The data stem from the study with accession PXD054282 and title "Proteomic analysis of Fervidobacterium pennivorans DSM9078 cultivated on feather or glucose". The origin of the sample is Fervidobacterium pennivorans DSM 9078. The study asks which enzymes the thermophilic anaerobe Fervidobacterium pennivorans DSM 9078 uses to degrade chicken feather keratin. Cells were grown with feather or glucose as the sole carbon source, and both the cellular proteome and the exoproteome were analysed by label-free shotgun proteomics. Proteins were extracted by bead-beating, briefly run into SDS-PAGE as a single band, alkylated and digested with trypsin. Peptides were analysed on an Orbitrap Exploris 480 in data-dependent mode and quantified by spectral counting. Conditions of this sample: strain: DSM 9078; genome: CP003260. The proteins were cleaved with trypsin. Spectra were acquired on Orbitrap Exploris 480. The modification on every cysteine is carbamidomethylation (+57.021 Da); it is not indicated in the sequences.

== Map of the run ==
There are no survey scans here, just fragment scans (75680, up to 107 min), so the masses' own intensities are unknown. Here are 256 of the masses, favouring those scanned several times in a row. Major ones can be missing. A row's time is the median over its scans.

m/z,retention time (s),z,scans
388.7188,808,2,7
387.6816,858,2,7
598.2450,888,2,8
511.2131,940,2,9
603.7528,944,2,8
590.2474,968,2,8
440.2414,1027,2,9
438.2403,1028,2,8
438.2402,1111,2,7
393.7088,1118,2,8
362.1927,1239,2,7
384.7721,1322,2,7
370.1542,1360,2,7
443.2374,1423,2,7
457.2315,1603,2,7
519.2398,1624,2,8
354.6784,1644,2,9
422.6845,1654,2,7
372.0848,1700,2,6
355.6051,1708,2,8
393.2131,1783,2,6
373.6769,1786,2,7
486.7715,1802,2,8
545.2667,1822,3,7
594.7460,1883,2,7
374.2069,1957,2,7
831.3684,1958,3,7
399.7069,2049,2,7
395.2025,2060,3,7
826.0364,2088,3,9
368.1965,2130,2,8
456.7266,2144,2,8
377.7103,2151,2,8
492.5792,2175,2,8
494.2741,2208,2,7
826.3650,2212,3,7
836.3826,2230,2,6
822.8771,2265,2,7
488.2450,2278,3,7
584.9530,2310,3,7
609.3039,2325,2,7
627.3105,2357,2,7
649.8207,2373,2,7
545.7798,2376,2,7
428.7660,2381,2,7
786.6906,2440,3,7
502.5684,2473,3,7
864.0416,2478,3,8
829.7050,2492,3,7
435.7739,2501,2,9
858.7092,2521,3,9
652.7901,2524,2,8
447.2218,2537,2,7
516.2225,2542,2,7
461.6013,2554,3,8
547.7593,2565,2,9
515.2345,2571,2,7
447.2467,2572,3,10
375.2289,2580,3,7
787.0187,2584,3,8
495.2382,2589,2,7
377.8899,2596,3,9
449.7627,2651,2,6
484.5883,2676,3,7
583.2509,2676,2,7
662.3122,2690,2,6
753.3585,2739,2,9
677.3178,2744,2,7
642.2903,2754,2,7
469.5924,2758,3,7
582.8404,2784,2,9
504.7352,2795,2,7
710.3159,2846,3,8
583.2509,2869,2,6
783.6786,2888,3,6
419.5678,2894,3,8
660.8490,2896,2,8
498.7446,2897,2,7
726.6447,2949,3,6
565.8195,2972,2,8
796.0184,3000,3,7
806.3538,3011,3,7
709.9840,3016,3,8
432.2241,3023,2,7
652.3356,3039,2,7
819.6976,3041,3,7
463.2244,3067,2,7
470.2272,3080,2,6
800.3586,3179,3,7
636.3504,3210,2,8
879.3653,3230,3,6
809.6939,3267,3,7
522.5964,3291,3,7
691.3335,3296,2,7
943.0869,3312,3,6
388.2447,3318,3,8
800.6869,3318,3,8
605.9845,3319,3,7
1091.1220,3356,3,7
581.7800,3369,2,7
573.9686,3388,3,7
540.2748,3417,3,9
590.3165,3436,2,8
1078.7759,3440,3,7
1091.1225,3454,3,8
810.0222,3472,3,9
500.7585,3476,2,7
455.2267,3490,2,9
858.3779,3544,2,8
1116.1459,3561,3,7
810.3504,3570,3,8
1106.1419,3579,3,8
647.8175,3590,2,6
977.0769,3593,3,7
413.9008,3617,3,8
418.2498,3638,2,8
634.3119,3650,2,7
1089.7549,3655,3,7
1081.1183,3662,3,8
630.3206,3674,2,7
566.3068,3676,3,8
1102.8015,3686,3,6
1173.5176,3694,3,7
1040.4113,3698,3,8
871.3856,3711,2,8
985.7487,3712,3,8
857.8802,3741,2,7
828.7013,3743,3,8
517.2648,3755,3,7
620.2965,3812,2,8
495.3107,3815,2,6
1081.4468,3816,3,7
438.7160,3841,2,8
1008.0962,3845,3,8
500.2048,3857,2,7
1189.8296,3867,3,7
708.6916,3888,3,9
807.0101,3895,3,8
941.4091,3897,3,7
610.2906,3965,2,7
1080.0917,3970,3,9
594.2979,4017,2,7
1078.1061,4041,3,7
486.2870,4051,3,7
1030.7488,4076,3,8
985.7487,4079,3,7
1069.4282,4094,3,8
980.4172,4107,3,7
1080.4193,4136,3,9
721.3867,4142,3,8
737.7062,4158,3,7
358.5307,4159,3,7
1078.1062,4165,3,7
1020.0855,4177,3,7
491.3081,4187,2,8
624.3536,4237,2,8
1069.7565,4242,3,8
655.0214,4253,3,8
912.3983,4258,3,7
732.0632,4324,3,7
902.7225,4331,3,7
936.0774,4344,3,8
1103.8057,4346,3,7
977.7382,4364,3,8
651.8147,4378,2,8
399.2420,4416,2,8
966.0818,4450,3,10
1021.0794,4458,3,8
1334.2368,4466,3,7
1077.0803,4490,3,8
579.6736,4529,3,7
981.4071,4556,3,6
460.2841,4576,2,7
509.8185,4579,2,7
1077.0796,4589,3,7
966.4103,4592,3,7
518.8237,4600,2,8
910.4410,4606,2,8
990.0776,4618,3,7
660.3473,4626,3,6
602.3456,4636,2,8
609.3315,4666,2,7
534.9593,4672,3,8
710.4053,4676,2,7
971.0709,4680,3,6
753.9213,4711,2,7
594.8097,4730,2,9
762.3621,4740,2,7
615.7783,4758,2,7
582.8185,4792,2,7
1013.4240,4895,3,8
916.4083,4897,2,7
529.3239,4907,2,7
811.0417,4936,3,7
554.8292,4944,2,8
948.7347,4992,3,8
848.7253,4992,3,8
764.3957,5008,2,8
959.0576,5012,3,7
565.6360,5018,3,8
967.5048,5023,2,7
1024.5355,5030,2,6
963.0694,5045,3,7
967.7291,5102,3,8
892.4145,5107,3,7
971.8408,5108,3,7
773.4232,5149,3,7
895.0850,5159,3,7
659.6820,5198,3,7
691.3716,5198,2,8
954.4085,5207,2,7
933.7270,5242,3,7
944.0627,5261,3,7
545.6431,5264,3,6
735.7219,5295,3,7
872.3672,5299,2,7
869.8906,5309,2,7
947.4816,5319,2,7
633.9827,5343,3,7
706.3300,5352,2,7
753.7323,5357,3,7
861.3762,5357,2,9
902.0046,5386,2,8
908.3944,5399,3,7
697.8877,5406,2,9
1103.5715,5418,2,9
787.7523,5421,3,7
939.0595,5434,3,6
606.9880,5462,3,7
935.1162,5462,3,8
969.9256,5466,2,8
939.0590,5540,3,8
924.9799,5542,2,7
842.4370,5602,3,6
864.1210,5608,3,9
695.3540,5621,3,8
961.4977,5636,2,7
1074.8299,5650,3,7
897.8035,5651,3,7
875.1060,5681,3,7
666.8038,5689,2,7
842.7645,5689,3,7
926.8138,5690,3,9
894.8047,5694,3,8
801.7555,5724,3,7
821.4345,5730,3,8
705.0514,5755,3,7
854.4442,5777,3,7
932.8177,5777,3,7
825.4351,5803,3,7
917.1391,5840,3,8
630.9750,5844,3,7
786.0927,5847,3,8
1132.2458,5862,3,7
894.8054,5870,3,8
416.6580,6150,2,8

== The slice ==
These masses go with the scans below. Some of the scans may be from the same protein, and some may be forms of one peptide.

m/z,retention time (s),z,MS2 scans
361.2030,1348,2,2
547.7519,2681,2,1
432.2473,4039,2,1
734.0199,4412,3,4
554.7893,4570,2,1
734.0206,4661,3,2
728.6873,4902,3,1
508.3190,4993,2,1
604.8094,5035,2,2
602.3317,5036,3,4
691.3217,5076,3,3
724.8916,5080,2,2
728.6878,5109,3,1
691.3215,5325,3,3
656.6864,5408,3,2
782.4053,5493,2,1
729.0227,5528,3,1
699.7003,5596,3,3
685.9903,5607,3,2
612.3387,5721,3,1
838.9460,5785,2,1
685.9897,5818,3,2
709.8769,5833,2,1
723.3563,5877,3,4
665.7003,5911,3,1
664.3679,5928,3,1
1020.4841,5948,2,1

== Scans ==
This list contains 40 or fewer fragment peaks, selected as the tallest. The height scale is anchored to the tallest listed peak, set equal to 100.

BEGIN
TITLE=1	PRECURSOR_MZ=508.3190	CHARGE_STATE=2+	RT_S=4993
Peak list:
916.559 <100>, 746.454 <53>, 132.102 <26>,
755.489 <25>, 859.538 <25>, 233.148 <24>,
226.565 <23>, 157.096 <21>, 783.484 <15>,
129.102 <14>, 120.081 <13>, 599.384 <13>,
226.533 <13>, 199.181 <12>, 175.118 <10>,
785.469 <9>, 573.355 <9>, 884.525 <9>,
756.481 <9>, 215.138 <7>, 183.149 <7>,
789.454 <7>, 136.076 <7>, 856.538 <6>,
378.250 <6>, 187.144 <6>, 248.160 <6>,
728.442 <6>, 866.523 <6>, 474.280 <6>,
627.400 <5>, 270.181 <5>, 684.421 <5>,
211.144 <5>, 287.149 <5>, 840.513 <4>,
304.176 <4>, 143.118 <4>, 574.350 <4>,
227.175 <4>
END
Candidates: {"VGLFRPITL": "99%"}
Fragment assignments: 120.081 immonium F; 129.102 a2+; 132.102 y1+; 157.096 b2+; 183.149 internal-PI-CO; 211.144 internal-PI; 215.138 y2-H2O+; 233.148 y2+; 270.181 b3+; 304.176 internal-FR; 474.280 internal-GLFR; 573.355 b5+; 599.384 y5+; 728.442 y6-H2O+; 746.454 y6+; 755.489 a7+; 783.484 b7+; 856.538 a8+; 859.538 y7+; 866.523 b8-H2O+; 884.525 b8+; 916.559 y8+

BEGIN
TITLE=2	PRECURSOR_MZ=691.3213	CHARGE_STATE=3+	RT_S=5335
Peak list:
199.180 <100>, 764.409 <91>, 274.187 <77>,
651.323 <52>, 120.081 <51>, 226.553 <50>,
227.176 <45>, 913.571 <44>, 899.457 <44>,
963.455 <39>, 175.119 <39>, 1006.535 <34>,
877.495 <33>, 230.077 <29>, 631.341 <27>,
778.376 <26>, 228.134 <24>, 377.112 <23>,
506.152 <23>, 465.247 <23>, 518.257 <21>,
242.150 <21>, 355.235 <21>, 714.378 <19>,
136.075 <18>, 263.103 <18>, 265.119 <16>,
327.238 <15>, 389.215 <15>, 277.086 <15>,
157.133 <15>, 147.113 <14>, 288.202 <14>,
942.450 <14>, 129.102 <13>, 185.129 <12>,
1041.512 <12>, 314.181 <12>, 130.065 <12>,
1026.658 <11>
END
Candidates: {"LIFDVEMNM[Oxidation]GQM[Oxidation]LEDVR": "50%", "LIFDVEM[Oxidation]NMGQM[Oxidation]LEDVR": "45%"}
The site of the modification is ambiguous.
Fragment assignments (top candidate): 120.081 immonium F; 175.119 y1+; 199.180 a2+; 227.176 b2+; 274.187 y2+; 389.215 y3+; 518.257 y4+; 631.341 y5+; 714.378 y6-CH4SO+; 778.376 y6+; 899.457 y8-CH4SO+; 963.455 y8+
Probable second peptide in the scan: AIGILPGVTITVVK [z=2] - 147.113 y1+; 185.129 b2+; 242.150 b3+; 355.235 b4+; 913.571 y9+; 1026.658 y10+

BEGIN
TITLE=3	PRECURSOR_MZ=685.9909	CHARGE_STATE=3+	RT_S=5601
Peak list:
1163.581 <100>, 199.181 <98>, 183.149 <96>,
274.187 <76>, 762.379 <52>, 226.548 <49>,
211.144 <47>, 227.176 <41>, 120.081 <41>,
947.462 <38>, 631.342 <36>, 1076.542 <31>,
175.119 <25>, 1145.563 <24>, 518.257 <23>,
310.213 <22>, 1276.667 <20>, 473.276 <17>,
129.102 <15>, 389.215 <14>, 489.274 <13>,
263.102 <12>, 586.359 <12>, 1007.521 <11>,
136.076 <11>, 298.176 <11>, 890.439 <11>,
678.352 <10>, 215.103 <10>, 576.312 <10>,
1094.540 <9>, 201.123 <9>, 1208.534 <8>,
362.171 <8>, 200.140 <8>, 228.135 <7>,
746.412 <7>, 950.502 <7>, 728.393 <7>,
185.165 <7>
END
Candidates: {"LIFDVEMNM[Oxidation]GQMLEDVR": "70%", "LIFDVEM[Oxidation]NMGQMLEDVR": "25%"}
The site of the modification is ambiguous.
Fragment assignments (top candidate): 120.081 immonium F; 175.119 y1+; 199.181 a2+; 215.103 internal-DV; 227.176 b2+; 263.102 internal-FD; 274.187 y2+; 362.171 internal-FDV; 389.215 y3+; 489.274 b4+; 518.257 y4+; 631.342 y5+; 762.379 y6+; 890.439 y7+; 947.462 y8+; 1208.534 y10+

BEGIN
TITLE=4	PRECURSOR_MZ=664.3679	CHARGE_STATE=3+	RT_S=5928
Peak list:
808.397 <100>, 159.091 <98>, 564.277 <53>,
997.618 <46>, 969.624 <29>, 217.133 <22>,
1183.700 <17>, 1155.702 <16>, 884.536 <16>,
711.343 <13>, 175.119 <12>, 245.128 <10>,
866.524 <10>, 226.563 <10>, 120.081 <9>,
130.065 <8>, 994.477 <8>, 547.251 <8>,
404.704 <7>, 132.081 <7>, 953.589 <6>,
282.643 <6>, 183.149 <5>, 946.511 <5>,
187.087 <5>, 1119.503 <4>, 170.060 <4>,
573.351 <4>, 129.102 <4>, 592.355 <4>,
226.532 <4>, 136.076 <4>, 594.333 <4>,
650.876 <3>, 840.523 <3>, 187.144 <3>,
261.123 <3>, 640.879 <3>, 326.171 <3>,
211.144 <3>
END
Candidates: {"VGLFRPITLWPFPYER": "99%"}
Fragment assignments: 120.081 immonium F; 129.102 a2+; 136.076 immonium Y; 159.091 immonium W; 175.119 y1+; 183.149 internal-PI-CO; 211.144 internal-PI; 217.133 internal-PF-CO; 245.128 internal-PF; 261.123 internal-PY; 282.643 y4++; 404.704 y6++; 547.251 y4-NH3+; 564.277 y4+; 573.351 b5+; 592.355 b10++; 640.879 b11++; 711.343 y5+; 808.397 y6+; 866.524 b8-H2O+; 884.536 b8+; 946.511 y15++; 969.624 a9+; 994.477 y7+; 997.618 b9+; 1155.702 a10+; 1183.700 b10+

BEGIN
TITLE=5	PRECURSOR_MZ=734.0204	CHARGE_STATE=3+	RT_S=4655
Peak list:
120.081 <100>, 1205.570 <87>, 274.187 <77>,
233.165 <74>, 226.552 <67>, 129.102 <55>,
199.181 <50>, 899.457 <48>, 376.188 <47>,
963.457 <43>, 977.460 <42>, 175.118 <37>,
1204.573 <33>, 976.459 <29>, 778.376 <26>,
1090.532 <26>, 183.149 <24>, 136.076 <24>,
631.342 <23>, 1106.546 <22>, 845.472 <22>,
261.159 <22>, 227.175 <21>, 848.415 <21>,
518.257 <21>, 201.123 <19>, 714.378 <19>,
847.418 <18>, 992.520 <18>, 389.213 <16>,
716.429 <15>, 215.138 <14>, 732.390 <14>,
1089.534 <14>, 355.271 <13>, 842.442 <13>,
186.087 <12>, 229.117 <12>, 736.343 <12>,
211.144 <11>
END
Candidates: {"KLIFDVEM[Oxidation]NMGQM[Oxidation]LEDVR": "95%"}
Fragment assignments: 120.081 immonium F; 175.118 y1+; 274.187 y2+; 355.271 b3+; 389.213 y3+; 518.257 y4+; 631.342 y5+; 714.378 y6-CH4SO+; 716.429 b6+; 778.376 y6+; 842.442 y7-CH4SO+; 845.472 b7+; 899.457 y8-CH4SO+; 963.457 y8+; 992.520 b8+; 1089.534 b9-NH3+; 1106.546 b9+
Probable second peptide in the scan: FIDIEDSEEVLR [z=2] - 261.159 b2+; 376.188 b3+; 732.390 y6+; 847.418 y7+; 976.459 y8+; 1204.573 y10+

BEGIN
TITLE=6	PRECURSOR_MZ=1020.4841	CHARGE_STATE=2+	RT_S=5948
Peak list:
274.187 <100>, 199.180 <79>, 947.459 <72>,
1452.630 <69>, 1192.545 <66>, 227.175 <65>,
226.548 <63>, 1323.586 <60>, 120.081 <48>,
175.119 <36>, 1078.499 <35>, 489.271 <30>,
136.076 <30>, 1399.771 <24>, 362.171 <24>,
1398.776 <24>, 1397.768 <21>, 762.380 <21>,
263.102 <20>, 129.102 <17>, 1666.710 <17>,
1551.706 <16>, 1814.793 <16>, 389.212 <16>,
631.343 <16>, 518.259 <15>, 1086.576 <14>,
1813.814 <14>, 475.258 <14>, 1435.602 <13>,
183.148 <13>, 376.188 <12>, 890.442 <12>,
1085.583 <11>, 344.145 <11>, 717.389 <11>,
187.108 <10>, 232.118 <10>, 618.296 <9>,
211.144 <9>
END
Against scan 5, the neutral mass is about 160.09 Da lighter. Shared peaks include scan 5's y1+, y2+, y3+, y4+ and y5+.
Candidates: {"LIFDVEMNMGQMLEDVR": "99%"}
Fragment assignments: 120.081 immonium F; 175.119 y1+; 199.180 a2+; 227.175 b2+; 263.102 internal-FD; 274.187 y2+; 344.145 internal-DVE; 362.171 internal-FDV; 376.188 internal-IFD; 389.212 y3+; 475.258 internal-IFDV; 489.271 b4+; 518.259 y4+; 631.343 y5+; 717.389 b6+; 762.380 y6+; 890.442 y7+; 947.459 y8+; 1078.499 y9+; 1192.545 y10+; 1323.586 y11+; 1435.602 y12-NH3+; 1452.630 y12+; 1551.706 y13+; 1666.710 y14+; 1813.814 y15+

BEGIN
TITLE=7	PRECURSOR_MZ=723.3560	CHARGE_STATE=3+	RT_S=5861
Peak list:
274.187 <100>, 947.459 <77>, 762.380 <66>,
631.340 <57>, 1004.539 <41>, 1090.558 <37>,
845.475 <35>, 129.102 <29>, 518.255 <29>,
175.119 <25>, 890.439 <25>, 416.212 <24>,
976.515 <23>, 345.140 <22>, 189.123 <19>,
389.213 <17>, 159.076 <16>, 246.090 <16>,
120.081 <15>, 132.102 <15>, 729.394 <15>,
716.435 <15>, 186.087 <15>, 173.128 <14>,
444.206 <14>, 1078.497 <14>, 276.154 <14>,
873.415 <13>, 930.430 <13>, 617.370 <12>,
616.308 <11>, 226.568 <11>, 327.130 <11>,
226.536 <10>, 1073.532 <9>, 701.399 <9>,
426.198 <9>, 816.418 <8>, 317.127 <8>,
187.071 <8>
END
Against scan 5, this peptide measures about 31.99 Da lighter. The peaks in common include that scan's b6+, b7+, y1+, y2+, y3+, y4+ and y5+.
Candidates: {"KLIFDVEMNMGQMLEDVR": "99%"}
Fragment assignments: 120.081 immonium F; 175.119 y1+; 186.087 internal-GQ; 246.090 internal-MN; 274.187 y2+; 317.127 internal-MGQ; 389.213 y3+; 518.255 y4+; 617.370 b5+; 631.340 y5+; 716.435 b6+; 762.380 y6+; 845.475 b7+; 873.415 y7-NH3+; 890.439 y7+; 930.430 y8-NH3+; 947.459 y8+; 976.515 b8+; 1073.532 b9-NH3+; 1078.497 y9+; 1090.558 b9+

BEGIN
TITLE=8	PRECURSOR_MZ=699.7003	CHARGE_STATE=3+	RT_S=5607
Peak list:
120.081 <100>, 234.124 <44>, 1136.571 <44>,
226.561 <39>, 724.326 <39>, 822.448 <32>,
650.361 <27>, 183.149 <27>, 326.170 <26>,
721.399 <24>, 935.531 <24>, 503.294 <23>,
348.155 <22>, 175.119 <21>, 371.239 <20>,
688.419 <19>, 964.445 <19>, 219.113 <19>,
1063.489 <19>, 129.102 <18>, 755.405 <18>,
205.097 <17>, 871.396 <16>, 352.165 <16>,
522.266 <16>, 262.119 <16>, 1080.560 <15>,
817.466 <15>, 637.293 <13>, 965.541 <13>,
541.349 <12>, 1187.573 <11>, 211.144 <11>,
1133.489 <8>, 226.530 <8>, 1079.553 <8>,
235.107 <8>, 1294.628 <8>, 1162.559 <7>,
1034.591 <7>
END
Candidates: {"EYKLDDAEVVITAFGTVAR": "90%"}
Fragment assignments: 120.081 immonium F; 175.119 y1+; 503.294 y5+; 650.361 y6+; 721.399 y7+; 822.448 y8+; 935.531 y9+; 1034.591 y10+; 1063.489 b9+; 1162.559 b10+

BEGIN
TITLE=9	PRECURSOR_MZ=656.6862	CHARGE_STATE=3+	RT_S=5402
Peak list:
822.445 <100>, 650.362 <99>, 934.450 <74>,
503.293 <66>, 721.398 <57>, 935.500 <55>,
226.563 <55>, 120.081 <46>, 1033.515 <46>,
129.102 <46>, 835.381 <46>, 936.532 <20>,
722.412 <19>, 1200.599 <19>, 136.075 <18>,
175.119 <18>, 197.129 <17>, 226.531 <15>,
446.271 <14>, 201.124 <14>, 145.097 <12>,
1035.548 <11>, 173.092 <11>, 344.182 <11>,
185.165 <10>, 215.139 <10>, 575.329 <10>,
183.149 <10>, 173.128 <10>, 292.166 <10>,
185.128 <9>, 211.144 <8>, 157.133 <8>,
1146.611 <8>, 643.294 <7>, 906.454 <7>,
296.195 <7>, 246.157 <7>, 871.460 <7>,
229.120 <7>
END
Compared with scan 8, the neutral mass is about 129.04 Da lighter. Shared peaks include that scan's y1+, y5+, y6+, y7+ and y8+. Moved by the same mass: that scan's b9+ to 934.450 (b8+ here), b10+ to 1033.515 (b9+ here).
Candidates: {"YKLDDAEVVITAFGTVAR": "99%"}
Fragment assignments: 120.081 immonium F; 136.075 immonium Y; 145.097 internal-TA-CO; 173.092 internal-TA; 173.128 internal-TV-CO; 175.119 y1+; 197.129 internal-IT-H2O; 201.124 internal-TV; 215.139 internal-IT; 229.120 internal-LD; 246.157 y2+; 292.166 b2+; 446.271 y4+; 503.293 y5+; 650.362 y6+; 721.398 y7+; 822.445 y8+; 835.381 b7+; 906.454 a8+; 934.450 b8+; 1033.515 b9+; 1146.611 b10+

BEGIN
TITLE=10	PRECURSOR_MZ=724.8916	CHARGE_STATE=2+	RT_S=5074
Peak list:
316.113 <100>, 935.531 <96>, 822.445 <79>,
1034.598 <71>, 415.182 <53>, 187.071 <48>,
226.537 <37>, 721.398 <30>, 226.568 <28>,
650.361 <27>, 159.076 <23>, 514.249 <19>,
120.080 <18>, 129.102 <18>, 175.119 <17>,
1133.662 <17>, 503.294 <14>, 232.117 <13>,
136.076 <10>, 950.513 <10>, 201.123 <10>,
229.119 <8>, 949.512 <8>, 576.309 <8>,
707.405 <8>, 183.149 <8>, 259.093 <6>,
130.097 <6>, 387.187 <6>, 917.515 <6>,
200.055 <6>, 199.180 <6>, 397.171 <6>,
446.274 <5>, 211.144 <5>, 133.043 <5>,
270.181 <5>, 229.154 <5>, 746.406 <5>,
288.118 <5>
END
Relative to scan 9, this peptide measures about 519.27 Da lighter. Recurring here: that scan's y1+, y4+, y5+, y6+, y7+ and y8+. Shifted by that mass: that scan's b7+ to 316.113 (b3+ here), b8+ to 415.182 (b4+ here), b9+ to 514.249 (b5+ here).
Candidates: {"DAEVVITAFGTVAR": "99%"}
Fragment assignments: 120.080 immonium F; 159.076 a2+; 175.119 y1+; 187.071 b2+; 201.123 internal-TV; 229.119 internal-EV; 288.118 a3+; 316.113 b3+; 387.187 a4+; 397.171 b4-H2O+; 415.182 b4+; 446.274 y4+; 503.294 y5+; 514.249 b5+; 650.361 y6+; 721.398 y7+; 822.445 y8+; 917.515 y9-H2O+; 935.531 y9+; 1034.598 y10+; 1133.662 y11+

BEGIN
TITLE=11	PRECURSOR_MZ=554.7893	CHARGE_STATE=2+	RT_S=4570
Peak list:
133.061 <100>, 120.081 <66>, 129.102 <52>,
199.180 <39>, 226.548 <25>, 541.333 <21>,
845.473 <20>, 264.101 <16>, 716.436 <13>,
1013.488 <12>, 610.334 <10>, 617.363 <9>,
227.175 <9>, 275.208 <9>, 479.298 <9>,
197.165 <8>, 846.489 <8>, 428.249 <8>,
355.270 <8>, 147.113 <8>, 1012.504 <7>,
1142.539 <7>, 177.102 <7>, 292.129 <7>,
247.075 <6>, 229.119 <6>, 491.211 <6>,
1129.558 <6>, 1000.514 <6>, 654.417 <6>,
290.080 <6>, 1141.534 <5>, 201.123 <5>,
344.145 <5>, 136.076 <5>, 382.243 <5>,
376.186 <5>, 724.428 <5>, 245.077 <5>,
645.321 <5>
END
Compared with scan 7, this peptide measures about 1059.48 Da lighter. Recurring here: scan 7's b5+, b6+ and b7+.
Candidates: {"KLIFDVEMN": "99%"}
Fragment assignments: 120.081 immonium F; 133.061 y1+; 199.180 internal-LI-CO; 201.123 internal-VE-CO; 227.175 internal-LI; 229.119 internal-VE; 247.075 y2-NH3+; 264.101 y2+; 344.145 internal-DVE; 355.270 b3+; 376.186 internal-IFD; 491.211 internal-FDVE; 617.363 b5+; 716.436 b6+; 845.473 b7+

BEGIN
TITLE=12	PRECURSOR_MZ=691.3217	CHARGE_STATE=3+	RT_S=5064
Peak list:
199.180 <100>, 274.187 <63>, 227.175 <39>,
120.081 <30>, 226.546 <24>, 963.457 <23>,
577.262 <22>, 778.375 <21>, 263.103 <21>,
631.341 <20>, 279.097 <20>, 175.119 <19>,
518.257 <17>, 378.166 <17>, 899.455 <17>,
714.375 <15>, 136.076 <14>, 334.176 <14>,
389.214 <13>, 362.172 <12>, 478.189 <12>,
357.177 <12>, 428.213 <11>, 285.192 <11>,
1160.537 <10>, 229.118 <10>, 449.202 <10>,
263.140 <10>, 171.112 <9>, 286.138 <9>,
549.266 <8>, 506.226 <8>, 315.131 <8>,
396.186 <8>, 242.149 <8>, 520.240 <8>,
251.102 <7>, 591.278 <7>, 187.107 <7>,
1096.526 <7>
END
Relative to scan 6, the neutral mass is about 31.99 Da heavier. The peaks in common include that scan's b2+, y1+, y2+, y3+, y4+ and y5+.
Candidates: {"LIFDVEMNM[Oxidation]GQM[Oxidation]LEDVR": "60%", "LIFDVEM[Oxidation]NMGQM[Oxidation]LEDVR": "40%"}
The site of the modification is ambiguous.
Fragment assignments (top candidate): 120.081 immonium F; 175.119 y1+; 199.180 a2+; 227.175 b2+; 229.118 internal-VE; 263.103 internal-FD; 274.187 y2+; 362.172 internal-FDV; 389.214 y3+; 518.257 y4+; 631.341 y5+; 714.375 y6-CH4SO+; 778.375 y6+; 899.455 y8-CH4SO+; 963.457 y8+; 1160.537 y10-CH4SO+

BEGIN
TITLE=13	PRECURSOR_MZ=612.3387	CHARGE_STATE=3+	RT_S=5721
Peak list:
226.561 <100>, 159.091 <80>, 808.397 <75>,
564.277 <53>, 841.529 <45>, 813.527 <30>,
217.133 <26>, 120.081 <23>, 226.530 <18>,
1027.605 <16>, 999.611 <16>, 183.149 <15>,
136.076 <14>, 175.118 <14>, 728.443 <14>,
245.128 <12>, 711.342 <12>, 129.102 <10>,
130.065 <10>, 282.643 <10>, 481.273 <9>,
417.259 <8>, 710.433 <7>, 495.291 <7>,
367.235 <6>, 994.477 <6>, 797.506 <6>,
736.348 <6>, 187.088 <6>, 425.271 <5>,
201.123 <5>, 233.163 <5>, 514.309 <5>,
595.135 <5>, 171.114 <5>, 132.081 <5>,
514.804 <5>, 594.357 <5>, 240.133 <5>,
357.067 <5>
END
Compared with scan 4, this peptide measures about 156.09 Da lighter. Recurring here: that scan's y1+, y4+, y4++, y5+, y6+ and y7+. Shifted by that mass: that scan's b5+ to 417.259 (b3+ here), b8+ to 728.443 (b6+ here), b9+ to 841.529 (b7+ here), b10+ to 1027.605 (b8+ here).
Candidates: {"LFRPITLWPFPYER": "99%"}
Fragment assignments: 120.081 immonium F; 136.076 immonium Y; 159.091 immonium W; 175.118 y1+; 217.133 internal-PF-CO; 233.163 a2+; 245.128 internal-PF; 282.643 y4++; 417.259 b3+; 425.271 internal-PITL; 514.309 b4+; 564.277 y4+; 710.433 b6-H2O+; 711.342 y5+; 728.443 b6+; 808.397 y6+; 813.527 a7+; 841.529 b7+; 994.477 y7+; 999.611 a8+; 1027.605 b8+

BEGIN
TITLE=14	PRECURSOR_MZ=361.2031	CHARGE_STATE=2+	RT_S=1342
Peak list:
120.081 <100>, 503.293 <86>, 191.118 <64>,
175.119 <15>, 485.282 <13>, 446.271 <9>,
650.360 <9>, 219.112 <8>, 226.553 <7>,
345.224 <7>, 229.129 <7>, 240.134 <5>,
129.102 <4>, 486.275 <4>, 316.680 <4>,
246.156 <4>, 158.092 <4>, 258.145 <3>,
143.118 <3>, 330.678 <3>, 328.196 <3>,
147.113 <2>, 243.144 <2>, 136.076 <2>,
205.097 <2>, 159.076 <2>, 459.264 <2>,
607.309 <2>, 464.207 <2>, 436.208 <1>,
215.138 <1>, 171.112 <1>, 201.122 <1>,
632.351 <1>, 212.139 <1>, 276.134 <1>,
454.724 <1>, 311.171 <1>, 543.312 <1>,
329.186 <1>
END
Relative to scan 10, the neutral mass is about 727.38 Da lighter. Recurring here: that scan's y1+, y4+, y5+ and y6+.
Candidates: {"AFGTVAR": "99%"}
Fragment assignments: 120.081 immonium F; 143.118 internal-VA-CO; 158.092 y1-NH3+; 159.076 internal-GT; 171.112 internal-VA; 175.119 y1+; 191.118 a2+; 201.122 internal-TV; 205.097 internal-FG; 219.112 b2+; 229.129 y2-NH3+; 240.134 internal-GTV-H2O; 243.144 y5-H2O++; 246.156 y2+; 258.145 internal-GTV; 276.134 b3+; 316.680 y6-H2O++; 328.196 y3-NH3+; 345.224 y3+; 446.271 y4+; 485.282 y5-H2O+; 503.293 y5+; 632.351 y6-H2O+; 650.360 y6+

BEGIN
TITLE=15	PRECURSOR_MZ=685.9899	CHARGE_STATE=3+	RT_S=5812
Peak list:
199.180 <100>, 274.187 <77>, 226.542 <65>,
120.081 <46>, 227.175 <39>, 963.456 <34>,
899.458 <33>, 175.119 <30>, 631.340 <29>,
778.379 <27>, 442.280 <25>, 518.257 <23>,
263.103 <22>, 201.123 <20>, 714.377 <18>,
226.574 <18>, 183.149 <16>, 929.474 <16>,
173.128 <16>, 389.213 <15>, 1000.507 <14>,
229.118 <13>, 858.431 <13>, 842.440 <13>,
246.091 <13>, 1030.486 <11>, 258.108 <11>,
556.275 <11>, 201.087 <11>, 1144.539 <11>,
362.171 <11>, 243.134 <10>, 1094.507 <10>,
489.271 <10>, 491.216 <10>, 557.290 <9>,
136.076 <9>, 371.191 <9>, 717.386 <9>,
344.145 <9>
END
Compared with scan 6, the neutral mass is about 15.99 Da heavier. Shared peaks include scan 6's b2+, b4+, b6+, y1+, y2+, y3+, y4+ and y5+. Shifted by that mass: that scan's y6+ to 778.379, y8+ to 963.456, y9+ to 1094.507.
Candidates: {"LIFDVEMNMGQM[Oxidation]LEDVR": "99%"}
Fragment assignments: 120.081 immonium F; 175.119 y1+; 199.180 a2+; 201.123 internal-VE-CO; 227.175 b2+; 229.118 internal-VE; 243.134 internal-LE; 246.091 internal-MN; 263.103 internal-FD; 274.187 y2+; 344.145 internal-DVE; 362.171 internal-FDV; 389.213 y3+; 489.271 b4+; 491.216 internal-FDVE; 518.257 y4+; 631.340 y5+; 714.377 y6-CH4SO+; 717.386 b6+; 778.379 y6+; 842.440 y7-CH4SO+; 899.458 y8-CH4SO+; 963.456 y8+; 1094.507 y9+; 1144.539 y10-CH4SO+

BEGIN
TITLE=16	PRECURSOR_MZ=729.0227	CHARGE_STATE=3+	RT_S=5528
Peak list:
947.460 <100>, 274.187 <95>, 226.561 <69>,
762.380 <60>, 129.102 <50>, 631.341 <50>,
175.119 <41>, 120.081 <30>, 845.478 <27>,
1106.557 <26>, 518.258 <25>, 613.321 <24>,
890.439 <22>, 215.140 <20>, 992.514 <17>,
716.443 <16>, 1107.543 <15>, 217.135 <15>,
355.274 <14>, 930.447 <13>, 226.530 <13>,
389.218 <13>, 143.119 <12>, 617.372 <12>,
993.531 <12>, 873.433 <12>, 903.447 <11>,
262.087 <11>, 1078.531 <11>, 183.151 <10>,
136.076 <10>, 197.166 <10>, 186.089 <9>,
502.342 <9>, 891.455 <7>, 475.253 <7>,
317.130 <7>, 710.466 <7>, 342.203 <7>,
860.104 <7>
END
Candidates: {"KLIFDVEM[Oxidation]NMGQMLEDVR via the M+1 peak": "99%"}
Fragment assignments: 120.081 immonium F; 175.119 y1+; 186.089 internal-GQ; 262.087 internal-M[Oxidation]N; 274.187 y2+; 317.130 internal-MGQ; 355.274 b3+; 389.218 y3+; 475.253 internal-IFDV; 502.342 b4+; 518.258 y4+; 613.321 y5-H2O+; 617.372 b5+; 631.341 y5+; 716.443 b6+; 762.380 y6+; 845.478 b7+; 890.439 y7+; 930.447 y8-NH3+; 947.460 y8+; 992.514 b8+; 1106.557 b9+

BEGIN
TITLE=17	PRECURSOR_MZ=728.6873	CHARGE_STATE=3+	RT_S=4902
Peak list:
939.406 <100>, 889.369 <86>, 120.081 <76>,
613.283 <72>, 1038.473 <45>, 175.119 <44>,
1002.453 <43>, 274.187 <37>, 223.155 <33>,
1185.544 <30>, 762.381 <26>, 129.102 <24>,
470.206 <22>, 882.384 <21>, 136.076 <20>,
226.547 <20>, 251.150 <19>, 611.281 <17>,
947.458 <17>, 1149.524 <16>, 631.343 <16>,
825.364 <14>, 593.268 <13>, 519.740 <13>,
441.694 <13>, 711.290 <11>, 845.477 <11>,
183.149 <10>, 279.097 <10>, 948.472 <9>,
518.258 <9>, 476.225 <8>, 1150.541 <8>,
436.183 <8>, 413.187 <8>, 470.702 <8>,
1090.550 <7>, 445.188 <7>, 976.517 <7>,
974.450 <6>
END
Compared with scan 5, this peptide measures about 16.00 Da lighter. Recurring here: that scan's b7+, y1+, y2+, y4+ and y5+. Shifted by that mass: that scan's b8+ to 976.517, b9+ to 1090.550, y6+ to 762.381, y8+ to 947.458.
Candidates: {"KLIFDVEMNM[Oxidation]GQMLEDVR": "98%"}
Fragment assignments: 120.081 immonium F; 175.119 y1+; 274.187 y2+; 518.258 y4+; 631.343 y5+; 762.381 y6+; 845.477 b7+; 947.458 y8+; 976.517 b8+; 1090.550 b9+

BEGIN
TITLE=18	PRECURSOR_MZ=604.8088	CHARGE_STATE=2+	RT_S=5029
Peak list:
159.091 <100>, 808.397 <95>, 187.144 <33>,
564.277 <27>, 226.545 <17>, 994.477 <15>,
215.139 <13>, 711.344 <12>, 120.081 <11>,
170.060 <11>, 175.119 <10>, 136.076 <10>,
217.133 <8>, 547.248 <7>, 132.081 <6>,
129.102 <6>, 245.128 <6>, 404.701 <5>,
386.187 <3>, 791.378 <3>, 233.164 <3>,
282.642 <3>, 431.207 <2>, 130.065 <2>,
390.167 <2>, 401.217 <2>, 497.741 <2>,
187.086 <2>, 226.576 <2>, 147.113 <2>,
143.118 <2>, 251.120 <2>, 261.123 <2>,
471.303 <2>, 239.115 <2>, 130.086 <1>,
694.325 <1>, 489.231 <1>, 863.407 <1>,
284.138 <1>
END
Against scan 13, the neutral mass is about 626.39 Da lighter. Shared peaks include that scan's y1+, y4+, y4++, y5+, y6+ and y7+. Moved by the same mass: scan 13's b7+ to 215.139 (b2+ here), b8+ to 401.217 (b3+ here).
Candidates: {"TLWPFPYER": "99%"}
Fragment assignments: 120.081 immonium F; 136.076 immonium Y; 159.091 immonium W; 175.119 y1+; 187.144 a2+; 215.139 b2+; 217.133 internal-PF-CO; 245.128 internal-PF; 261.123 internal-PY; 282.642 y4++; 284.138 internal-WP; 390.167 internal-PYE; 401.217 b3+; 404.701 y6++; 431.207 internal-WPF; 489.231 y7-NH3++; 497.741 y7++; 547.248 y4-NH3+; 564.277 y4+; 694.325 y5-NH3+; 711.344 y5+; 791.378 y6-NH3+; 808.397 y6+; 994.477 y7+

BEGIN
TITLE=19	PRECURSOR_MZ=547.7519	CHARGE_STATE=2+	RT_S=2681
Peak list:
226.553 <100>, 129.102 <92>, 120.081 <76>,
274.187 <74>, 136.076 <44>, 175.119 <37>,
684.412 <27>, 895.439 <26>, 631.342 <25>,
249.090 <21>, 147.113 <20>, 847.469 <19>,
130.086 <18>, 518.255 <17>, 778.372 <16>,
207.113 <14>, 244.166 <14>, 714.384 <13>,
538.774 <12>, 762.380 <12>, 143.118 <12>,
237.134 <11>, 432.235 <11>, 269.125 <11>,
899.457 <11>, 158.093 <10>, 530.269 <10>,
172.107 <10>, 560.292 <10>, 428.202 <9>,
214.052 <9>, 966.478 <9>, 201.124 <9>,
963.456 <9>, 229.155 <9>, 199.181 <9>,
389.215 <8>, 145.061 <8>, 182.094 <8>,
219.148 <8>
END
Against scan 15, the neutral mass is about 961.46 Da lighter. The peaks in common include that scan's y1+, y2+, y3+, y4+, y5+, y6+ and y8+.
Candidates: {"MGQM[Oxidation]LEDVR": "95%"}
Fragment assignments: 158.093 y1-NH3+; 175.119 y1+; 274.187 y2+; 389.215 y3+; 518.255 y4+; 631.342 y5+; 778.372 y6+; 899.457 y8-CH4SO+; 963.456 y8+

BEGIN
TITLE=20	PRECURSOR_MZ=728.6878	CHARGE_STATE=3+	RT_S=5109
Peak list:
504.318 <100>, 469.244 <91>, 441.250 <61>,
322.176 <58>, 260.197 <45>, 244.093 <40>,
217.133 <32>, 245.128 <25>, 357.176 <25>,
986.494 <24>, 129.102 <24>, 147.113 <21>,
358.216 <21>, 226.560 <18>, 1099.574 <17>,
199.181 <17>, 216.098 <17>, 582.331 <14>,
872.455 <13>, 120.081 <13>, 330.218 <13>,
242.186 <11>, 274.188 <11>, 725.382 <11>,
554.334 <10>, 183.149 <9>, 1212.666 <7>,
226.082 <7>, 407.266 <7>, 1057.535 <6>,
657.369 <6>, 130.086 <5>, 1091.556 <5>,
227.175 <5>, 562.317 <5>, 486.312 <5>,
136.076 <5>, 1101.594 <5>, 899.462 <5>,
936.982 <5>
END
Candidates: not identified
Some peaks fit a peptide that may have been co-isolated: NELLNFYNTLSK [z=2] - 147.113 y1+; 244.093 b2+; 357.176 b3+; 562.317 y5+; 725.382 y6+; 872.455 y7+; 986.494 y8+; 1099.574 y9+; 1212.666 y10+

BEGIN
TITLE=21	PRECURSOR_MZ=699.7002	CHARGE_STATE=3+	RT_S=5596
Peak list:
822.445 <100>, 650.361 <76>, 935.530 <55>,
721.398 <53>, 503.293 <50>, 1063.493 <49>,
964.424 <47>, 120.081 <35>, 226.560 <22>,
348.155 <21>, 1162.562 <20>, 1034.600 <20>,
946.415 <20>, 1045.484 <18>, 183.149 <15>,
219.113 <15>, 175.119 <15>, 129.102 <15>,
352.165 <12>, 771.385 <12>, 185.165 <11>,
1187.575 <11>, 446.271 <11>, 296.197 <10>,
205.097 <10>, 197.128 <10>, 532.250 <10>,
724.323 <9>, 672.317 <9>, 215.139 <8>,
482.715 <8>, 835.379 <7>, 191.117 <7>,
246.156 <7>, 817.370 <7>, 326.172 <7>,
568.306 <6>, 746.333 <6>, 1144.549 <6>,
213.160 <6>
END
The same precursor as scan 8 and at about the same time. Recurring here: scan 8's b10+, y1+, y5+, y6+, y7+, y8+, y9+ and y10+.
Candidates: {"EYKLDDAEVVITAFGTVAR": "99%"}
Fragment assignments: 120.081 immonium F; 175.119 y1+; 185.165 internal-VI-CO; 191.117 internal-AF-CO; 197.128 internal-IT-H2O; 205.097 internal-FG; 213.160 internal-VI; 215.139 internal-IT; 219.113 internal-AF; 246.156 y2+; 446.271 y4+; 482.715 b8++; 503.293 y5+; 532.250 b9++; 650.361 y6+; 721.398 y7+; 746.333 b6-H2O+; 817.370 b7-H2O+; 822.445 y8+; 835.379 b7+; 935.530 y9+; 946.415 b8-H2O+; 964.424 b8+; 1034.600 y10+; 1045.484 b9-H2O+; 1063.493 b9+; 1144.549 b10-H2O+; 1162.562 b10+

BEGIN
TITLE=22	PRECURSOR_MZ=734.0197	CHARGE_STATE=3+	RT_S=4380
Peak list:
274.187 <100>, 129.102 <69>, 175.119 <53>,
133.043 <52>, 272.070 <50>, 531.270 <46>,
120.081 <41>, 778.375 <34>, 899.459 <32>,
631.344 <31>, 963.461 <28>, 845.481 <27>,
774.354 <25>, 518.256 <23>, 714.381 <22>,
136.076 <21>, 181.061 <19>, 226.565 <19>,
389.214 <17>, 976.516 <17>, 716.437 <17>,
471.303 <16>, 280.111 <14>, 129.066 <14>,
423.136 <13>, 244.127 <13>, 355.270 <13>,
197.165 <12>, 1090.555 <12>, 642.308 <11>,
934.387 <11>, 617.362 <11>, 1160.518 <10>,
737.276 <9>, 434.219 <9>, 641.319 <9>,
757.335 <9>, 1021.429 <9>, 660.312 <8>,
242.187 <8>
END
The same precursor as scan 5, but 5 min earlier. A modification may sit on another residue here, which would move the fragments between the two sites. Shared peaks include that scan's b7+, y1+, y2+, y3+, y4+, y5+, y6+ and y8+.
Candidates: {"KLIFDVEMNM[Oxidation]GQM[Oxidation]LEDVR": "99%"}
Fragment assignments: 120.081 immonium F; 175.119 y1+; 242.187 b2+; 274.187 y2+; 355.270 b3+; 389.214 y3+; 518.256 y4+; 617.362 b5+; 631.344 y5+; 714.381 y6-CH4SO+; 716.437 b6+; 778.375 y6+; 845.481 b7+; 899.459 y8-CH4SO+; 963.461 y8+; 976.516 b8+; 1090.555 b9+

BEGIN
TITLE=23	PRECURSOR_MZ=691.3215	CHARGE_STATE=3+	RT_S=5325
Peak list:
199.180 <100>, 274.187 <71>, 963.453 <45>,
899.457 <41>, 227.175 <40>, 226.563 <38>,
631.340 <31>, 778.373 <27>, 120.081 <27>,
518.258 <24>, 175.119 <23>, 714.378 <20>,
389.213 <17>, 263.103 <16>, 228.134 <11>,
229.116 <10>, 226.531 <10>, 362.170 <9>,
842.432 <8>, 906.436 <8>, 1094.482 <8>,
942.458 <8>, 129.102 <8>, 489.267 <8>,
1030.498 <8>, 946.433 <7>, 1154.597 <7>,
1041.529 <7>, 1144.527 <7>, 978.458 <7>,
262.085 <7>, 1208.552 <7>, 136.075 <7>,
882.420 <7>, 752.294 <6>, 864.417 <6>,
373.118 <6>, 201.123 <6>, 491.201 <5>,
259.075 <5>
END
Compared with scan 15, this peptide measures about 15.99 Da heavier. Shared peaks include scan 15's y1+, y2+, y3+, y4+, y5+, y6+, y8+ and y9+.
Candidates: {"LIFDVEM[Oxidation]NMGQM[Oxidation]LEDVR": "99%"}
Fragment assignments: 120.081 immonium F; 175.119 y1+; 199.180 a2+; 201.123 internal-VE-CO; 227.175 b2+; 229.116 internal-VE; 262.085 internal-M[Oxidation]N; 263.103 internal-FD; 274.187 y2+; 362.170 internal-FDV; 389.213 y3+; 489.267 b4+; 518.258 y4+; 631.340 y5+; 714.378 y6-CH4SO+; 778.373 y6+; 842.432 y7-CH4SO+; 864.417 b7+; 899.457 y8-CH4SO+; 906.436 y7+; 946.433 y8-NH3+; 963.453 y8+; 978.458 b8+; 1030.498 y9-CH4SO+; 1094.482 y9+; 1208.552 y10+

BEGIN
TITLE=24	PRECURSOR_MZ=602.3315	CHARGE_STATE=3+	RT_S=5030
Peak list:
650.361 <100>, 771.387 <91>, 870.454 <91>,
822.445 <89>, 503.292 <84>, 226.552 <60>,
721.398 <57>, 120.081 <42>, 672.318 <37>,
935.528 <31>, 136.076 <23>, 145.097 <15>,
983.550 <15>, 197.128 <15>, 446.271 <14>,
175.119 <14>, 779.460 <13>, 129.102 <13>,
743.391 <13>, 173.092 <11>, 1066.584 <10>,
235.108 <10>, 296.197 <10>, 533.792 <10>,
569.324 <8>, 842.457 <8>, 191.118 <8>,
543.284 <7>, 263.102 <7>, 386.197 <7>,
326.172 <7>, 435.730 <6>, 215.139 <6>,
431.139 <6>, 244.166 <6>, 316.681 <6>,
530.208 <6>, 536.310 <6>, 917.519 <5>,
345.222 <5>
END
Against scan 9, this peptide measures about 163.06 Da lighter. The peaks in common include scan 9's y1+, y4+, y5+, y6+, y7+ and y8+. Moved by the same mass: that scan's b7+ to 672.318 (b6+ here), b8+ to 771.387 (b7+ here), b9+ to 870.454 (b8+ here).
Candidates: {"KLDDAEVVITAFGTVAR": "99%"}
Fragment assignments: 120.081 immonium F; 145.097 internal-TA-CO; 173.092 internal-TA; 175.119 y1+; 197.128 internal-IT-H2O; 215.139 internal-IT; 316.681 y6-H2O++; 345.222 y3+; 386.197 b7++; 431.139 internal-DDAE; 435.730 b8++; 446.271 y4+; 503.292 y5+; 533.792 b10-H2O++; 650.361 y6+; 672.318 b6+; 721.398 y7+; 743.391 a7+; 771.387 b7+; 822.445 y8+; 842.457 a8+; 870.454 b8+; 917.519 y9-H2O+; 935.528 y9+; 1066.584 b10-H2O+

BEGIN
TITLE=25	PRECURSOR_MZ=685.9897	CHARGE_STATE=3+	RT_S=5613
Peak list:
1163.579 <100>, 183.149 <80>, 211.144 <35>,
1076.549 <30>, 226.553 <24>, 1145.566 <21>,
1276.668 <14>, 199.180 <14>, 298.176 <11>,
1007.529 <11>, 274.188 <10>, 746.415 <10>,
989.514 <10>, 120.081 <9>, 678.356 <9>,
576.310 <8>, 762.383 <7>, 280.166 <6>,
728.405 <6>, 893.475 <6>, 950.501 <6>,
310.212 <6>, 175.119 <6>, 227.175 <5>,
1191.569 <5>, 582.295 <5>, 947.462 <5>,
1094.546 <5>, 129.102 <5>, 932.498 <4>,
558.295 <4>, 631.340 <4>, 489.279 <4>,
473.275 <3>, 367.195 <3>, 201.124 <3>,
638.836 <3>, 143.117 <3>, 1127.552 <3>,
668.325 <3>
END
Same precursor as scan 15, but 3 min earlier. A modification may sit on another residue here, which would move the fragments between the two sites. Recurring here: scan 15's b2+, y1+, y2+ and y5+.
Candidates: {"LIFDVEMNM[Oxidation]GQMLEDVR": "55%", "LIFDVEM[Oxidation]NMGQMLEDVR": "35%"}
The site of the modification is ambiguous.
Fragment assignments (top candidate): 120.081 immonium F; 175.119 y1+; 199.180 a2+; 227.175 b2+; 274.188 y2+; 631.340 y5+; 762.383 y6+; 947.462 y8+

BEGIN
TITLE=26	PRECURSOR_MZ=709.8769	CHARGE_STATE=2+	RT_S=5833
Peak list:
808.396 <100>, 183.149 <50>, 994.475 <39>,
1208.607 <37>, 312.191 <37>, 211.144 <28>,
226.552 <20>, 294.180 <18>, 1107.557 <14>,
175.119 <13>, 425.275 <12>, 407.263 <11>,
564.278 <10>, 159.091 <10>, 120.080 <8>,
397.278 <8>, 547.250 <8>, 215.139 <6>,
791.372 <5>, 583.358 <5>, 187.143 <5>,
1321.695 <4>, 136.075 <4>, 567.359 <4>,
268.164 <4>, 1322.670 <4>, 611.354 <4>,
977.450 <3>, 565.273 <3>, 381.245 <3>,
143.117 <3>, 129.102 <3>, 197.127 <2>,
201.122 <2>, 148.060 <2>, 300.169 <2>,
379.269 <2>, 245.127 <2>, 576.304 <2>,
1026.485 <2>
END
Relative to scan 18, the neutral mass is about 210.14 Da heavier. The peaks in common include that scan's y1+, y4+, y6+ and y7+. Shifted by that mass: scan 18's b2+ to 425.275 (b4+ here), b3+ to 611.354 (b5+ here).
Candidates: {"PITLWPFPYER": "99%"}
Fragment assignments: 120.080 immonium F; 136.075 immonium Y; 159.091 immonium W; 175.119 y1+; 183.149 a2+; 187.143 internal-IT-CO; 197.127 internal-IT-H2O; 211.144 b2+; 215.139 internal-IT; 245.127 internal-PF; 294.180 b3-H2O+; 300.169 internal-LW; 312.191 b3+; 397.278 a4+; 407.263 b4-H2O+; 425.275 b4+; 547.250 y4-NH3+; 564.278 y4+; 583.358 a5+; 611.354 b5+; 791.372 y6-NH3+; 808.396 y6+; 977.450 y7-NH3+; 994.475 y7+; 1107.557 y8+; 1208.607 y9+; 1321.695 y10+

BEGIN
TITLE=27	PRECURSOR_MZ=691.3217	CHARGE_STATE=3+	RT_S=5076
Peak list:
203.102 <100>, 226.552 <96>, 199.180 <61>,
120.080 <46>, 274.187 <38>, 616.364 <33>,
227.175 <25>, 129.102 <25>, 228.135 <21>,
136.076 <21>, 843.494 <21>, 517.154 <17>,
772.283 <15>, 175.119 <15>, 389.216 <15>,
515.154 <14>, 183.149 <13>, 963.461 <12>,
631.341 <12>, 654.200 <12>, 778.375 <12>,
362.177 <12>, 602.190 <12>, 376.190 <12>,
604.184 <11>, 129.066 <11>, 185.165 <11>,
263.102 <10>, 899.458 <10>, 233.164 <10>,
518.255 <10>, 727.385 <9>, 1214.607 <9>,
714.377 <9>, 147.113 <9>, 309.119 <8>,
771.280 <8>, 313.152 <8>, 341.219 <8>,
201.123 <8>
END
The same precursor as scan 23, but 4 min earlier. A modification may sit on another residue here, which would move the fragments between the two sites. The peaks in common include scan 23's b2+, y1+, y2+, y3+, y4+, y5+, y6+ and y8+.
Candidates: {"LIFDVEMNM[Oxidation]GQM[Oxidation]LEDVR": "55%", "LIFDVEM[Oxidation]NMGQM[Oxidation]LEDVR": "40%"}
The site of the modification is ambiguous.
Fragment assignments (top candidate): 120.080 immonium F; 175.119 y1+; 199.180 a2+; 227.175 b2+; 274.187 y2+; 376.190 internal-IFD; 389.216 y3+; 518.255 y4+; 631.341 y5+; 714.377 y6-CH4SO+; 778.375 y6+; 899.458 y8-CH4SO+; 963.461 y8+

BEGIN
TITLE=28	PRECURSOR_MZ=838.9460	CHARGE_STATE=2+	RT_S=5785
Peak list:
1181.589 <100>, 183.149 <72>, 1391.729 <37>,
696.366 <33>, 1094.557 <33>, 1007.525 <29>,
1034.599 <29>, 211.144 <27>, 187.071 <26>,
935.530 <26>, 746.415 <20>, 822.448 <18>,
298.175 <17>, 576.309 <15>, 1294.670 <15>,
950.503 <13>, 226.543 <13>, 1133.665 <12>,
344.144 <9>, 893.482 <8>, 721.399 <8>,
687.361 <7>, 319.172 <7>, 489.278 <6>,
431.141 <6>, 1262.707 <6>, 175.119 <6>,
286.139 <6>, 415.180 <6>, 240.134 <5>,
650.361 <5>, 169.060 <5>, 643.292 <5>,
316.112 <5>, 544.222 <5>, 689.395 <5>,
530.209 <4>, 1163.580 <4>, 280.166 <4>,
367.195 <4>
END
Relative to scan 24, the neutral mass is about 128.10 Da lighter. Shared peaks include that scan's y1+, y6+, y7+, y8+ and y9+. Moved by the same mass: scan 24's b6+ to 544.222 (b5+ here), b7+ to 643.292 (b6+ here).
Candidates: {"LDDAEVVITAFGTVAR": "99%"}
Fragment assignments: 175.119 y1+; 316.112 internal-DAE; 344.144 b3+; 415.180 b4+; 431.141 internal-DDAE; 544.222 b5+; 643.292 b6+; 650.361 y6+; 721.399 y7+; 822.448 y8+; 935.530 y9+; 1034.599 y10+; 1133.665 y11+; 1262.707 y12+

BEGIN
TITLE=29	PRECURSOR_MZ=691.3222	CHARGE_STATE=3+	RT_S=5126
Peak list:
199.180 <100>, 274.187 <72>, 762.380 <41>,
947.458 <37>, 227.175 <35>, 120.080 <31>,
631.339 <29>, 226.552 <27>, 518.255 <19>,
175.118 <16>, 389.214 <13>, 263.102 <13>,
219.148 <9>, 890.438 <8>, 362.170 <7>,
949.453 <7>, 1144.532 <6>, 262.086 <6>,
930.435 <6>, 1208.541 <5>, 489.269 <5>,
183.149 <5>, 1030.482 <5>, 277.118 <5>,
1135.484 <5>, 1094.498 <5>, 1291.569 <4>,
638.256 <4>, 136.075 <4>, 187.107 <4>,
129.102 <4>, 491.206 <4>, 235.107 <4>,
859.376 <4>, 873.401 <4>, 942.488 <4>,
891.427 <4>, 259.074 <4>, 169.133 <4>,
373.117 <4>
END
The same precursor as scan 23, but 3 min earlier. A modification may sit on another residue here, which would move the fragments between the two sites. Shared peaks include scan 23's b4+, y1+, y2+, y3+, y4+, y5+, y9+ and y10+.
Candidates: {"LIFDVEM[Oxidation]NM[Oxidation]GQMLEDVR": "99%"}
Fragment assignments: 120.080 immonium F; 175.118 y1+; 199.180 a2+; 227.175 b2+; 235.107 internal-FD-CO; 262.086 internal-M[Oxidation]N; 263.102 internal-FD; 274.187 y2+; 362.170 internal-FDV; 389.214 y3+; 489.269 b4+; 518.255 y4+; 631.339 y5+; 762.380 y6+; 890.438 y7+; 930.435 y8-NH3+; 947.458 y8+; 1094.498 y9+; 1144.532 y10-CH4SO+; 1208.541 y10+; 1291.569 y11-CH4SO+

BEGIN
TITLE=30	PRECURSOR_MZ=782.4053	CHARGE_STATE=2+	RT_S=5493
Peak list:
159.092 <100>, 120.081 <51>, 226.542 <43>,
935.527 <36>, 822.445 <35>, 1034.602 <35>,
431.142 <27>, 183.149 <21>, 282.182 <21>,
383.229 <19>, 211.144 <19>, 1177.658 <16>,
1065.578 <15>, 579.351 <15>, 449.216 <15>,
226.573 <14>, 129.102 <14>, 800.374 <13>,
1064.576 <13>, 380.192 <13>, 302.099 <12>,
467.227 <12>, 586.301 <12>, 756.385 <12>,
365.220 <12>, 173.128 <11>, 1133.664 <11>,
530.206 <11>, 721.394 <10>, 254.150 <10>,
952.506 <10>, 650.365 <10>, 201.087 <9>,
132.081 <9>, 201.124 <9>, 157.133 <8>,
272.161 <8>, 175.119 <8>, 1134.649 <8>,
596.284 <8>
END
Relative to scan 28, this peptide measures about 113.08 Da lighter. Recurring here: scan 28's y1+, y6+, y7+, y8+, y9+, y10+ and y11+. Shifted by that mass: scan 28's b4+ to 302.099 (b3+ here), b5+ to 431.142 (b4+ here), b6+ to 530.206 (b5+ here).
Candidates: {"DDAEVVITAFGTVAR": "99%"}
Fragment assignments: 120.081 immonium F; 175.119 y1+; 254.150 internal-TVA-H2O; 272.161 internal-TVA; 302.099 b3+; 431.142 b4+; 530.206 b5+; 650.365 y6+; 721.394 y7+; 822.445 y8+; 935.527 y9+; 1034.602 y10+; 1133.664 y11+

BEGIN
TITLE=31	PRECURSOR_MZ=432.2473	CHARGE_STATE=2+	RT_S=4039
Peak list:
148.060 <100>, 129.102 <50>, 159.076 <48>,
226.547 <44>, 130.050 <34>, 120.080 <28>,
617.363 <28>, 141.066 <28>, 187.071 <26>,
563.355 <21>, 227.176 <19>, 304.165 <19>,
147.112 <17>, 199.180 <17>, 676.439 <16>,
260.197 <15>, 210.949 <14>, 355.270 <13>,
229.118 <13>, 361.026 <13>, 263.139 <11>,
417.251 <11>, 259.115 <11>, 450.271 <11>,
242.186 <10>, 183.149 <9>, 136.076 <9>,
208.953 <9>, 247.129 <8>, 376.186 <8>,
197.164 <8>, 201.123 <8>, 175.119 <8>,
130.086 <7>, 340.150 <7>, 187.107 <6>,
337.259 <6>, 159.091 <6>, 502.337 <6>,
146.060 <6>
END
Relative to scan 22, this peptide measures about 1336.56 Da lighter. Shared peaks include that scan's b2+, b3+ and b5+.
Candidates: {"KLIFDVE": "98%"}
Fragment assignments: 120.080 immonium F; 130.050 y1-H2O+; 148.060 y1+; 229.118 y2-H2O+; 242.186 b2+; 247.129 y2+; 337.259 b3-H2O+; 355.270 b3+; 376.186 internal-IFD; 502.337 b4+; 617.363 b5+

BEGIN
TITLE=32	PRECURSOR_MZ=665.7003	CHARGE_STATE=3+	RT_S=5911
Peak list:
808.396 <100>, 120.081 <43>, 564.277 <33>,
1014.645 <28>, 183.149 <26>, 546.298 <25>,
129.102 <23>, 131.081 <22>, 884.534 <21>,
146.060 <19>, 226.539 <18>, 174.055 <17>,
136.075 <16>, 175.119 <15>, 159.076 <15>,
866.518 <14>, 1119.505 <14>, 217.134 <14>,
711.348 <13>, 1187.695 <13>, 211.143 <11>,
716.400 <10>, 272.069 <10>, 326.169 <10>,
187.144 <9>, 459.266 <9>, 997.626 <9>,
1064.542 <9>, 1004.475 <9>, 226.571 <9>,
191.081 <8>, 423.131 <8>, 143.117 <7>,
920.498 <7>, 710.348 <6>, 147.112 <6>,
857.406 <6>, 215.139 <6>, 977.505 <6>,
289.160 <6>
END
Candidates: {"VGLFRPITLW[Trp->Kynurenin]PFPYER": "40%", "another sequence or form": "60%"}
Fragment assignments: 120.081 immonium F; 129.102 a2+; 136.075 immonium Y; 175.119 y1+; 183.149 internal-PI-CO; 187.144 internal-IT-CO; 211.143 internal-PI; 215.139 internal-IT; 564.277 y4+; 711.348 y5+; 716.400 b12++; 808.396 y6+; 866.518 b8-H2O+; 884.534 b8+; 997.626 b9+; 1187.695 b10+

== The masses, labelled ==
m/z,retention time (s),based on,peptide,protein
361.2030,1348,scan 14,AFGTVAR,"2-oxoacid:ferredoxin oxidoreductase, alpha subunit (H9UAE7)"
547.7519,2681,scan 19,MGQM[Oxidation]LEDVR,"2-oxoacid:ferredoxin oxidoreductase, alpha subunit (H9UAE7)"
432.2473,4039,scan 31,KLIFDVE,"2-oxoacid:ferredoxin oxidoreductase, alpha subunit (H9UAE7)"
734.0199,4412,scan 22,KLIFDVEMNM[Oxidation]GQM[Oxidation]LEDVR,"2-oxoacid:ferredoxin oxidoreductase, alpha subunit (H9UAE7)"
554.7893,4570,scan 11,KLIFDVEMN,"2-oxoacid:ferredoxin oxidoreductase, alpha subunit (H9UAE7)"
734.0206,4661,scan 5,KLIFDVEM[Oxidation]NMGQM[Oxidation]LEDVR,"2-oxoacid:ferredoxin oxidoreductase, alpha subunit (H9UAE7)"
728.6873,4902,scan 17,KLIFDVEMNM[Oxidation]GQMLEDVR,"2-oxoacid:ferredoxin oxidoreductase, alpha subunit (H9UAE7)"
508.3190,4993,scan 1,VGLFRPITL,"2-oxoacid:ferredoxin oxidoreductase, alpha subunit (H9UAE7)"
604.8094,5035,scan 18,TLWPFPYER,"2-oxoacid:ferredoxin oxidoreductase, alpha subunit (H9UAE7)"
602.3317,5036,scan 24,KLDDAEVVITAFGTVAR,"2-oxoacid:ferredoxin oxidoreductase, alpha subunit (H9UAE7)"
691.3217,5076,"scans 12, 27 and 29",LIFDVEM[Oxidation]NM[Oxidation]GQMLEDVR,"2-oxoacid:ferredoxin oxidoreductase, alpha subunit (H9UAE7)"
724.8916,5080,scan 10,DAEVVITAFGTVAR,"2-oxoacid:ferredoxin oxidoreductase, alpha subunit (H9UAE7)"
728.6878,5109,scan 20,unknown,-
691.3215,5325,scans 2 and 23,LIFDVEM[Oxidation]NMGQM[Oxidation]LEDVR,"2-oxoacid:ferredoxin oxidoreductase, alpha subunit (H9UAE7)"
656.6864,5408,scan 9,YKLDDAEVVITAFGTVAR,"2-oxoacid:ferredoxin oxidoreductase, alpha subunit (H9UAE7)"
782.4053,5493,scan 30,DDAEVVITAFGTVAR,"2-oxoacid:ferredoxin oxidoreductase, alpha subunit (H9UAE7)"
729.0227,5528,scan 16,KLIFDVEM[Oxidation]NMGQMLEDVR via the M+1 peak,"2-oxoacid:ferredoxin oxidoreductase, alpha subunit (H9UAE7)"
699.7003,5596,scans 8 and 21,EYKLDDAEVVITAFGTVAR,"2-oxoacid:ferredoxin oxidoreductase, alpha subunit (H9UAE7)"
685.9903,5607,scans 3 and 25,LIFDVEMNM[Oxidation]GQMLEDVR (site uncertain),"2-oxoacid:ferredoxin oxidoreductase, alpha subunit (H9UAE7)"
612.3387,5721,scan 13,LFRPITLWPFPYER,"2-oxoacid:ferredoxin oxidoreductase, alpha subunit (H9UAE7)"
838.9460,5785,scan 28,LDDAEVVITAFGTVAR,"2-oxoacid:ferredoxin oxidoreductase, alpha subunit (H9UAE7)"
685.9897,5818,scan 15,LIFDVEMNMGQM[Oxidation]LEDVR,"2-oxoacid:ferredoxin oxidoreductase, alpha subunit (H9UAE7)"
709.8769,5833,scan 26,PITLWPFPYER,"2-oxoacid:ferredoxin oxidoreductase, alpha subunit (H9UAE7)"
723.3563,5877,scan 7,KLIFDVEMNMGQMLEDVR,"2-oxoacid:ferredoxin oxidoreductase, alpha subunit (H9UAE7)"
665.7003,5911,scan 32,VGLFRPITLW[Trp->Kynurenin]PFPYER (only a guess),"2-oxoacid:ferredoxin oxidoreductase, alpha subunit (H9UAE7), if the peptide is right"
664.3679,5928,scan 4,VGLFRPITLWPFPYER,"2-oxoacid:ferredoxin oxidoreductase, alpha subunit (H9UAE7)"
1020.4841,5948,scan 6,LIFDVEMNMGQMLEDVR,"2-oxoacid:ferredoxin oxidoreductase, alpha subunit (H9UAE7)"

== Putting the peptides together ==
- Scans 1, 2, 3, 4, 5, 6, 7, 8, 9, 10, 11, 12, 13, 14, 15, 16, 17, 18, 19, 21, 22, 23, 24, 25, 26, 27, 28, 29, 30 and 31: 17 peptides of 2-oxoacid:ferredoxin oxidoreductase, alpha subunit (Ferpe_0349, H9UAE7). These scans cover residues 243-261, 277-292 and 301-318 of its 353 residues. Scan 32 may belong here too.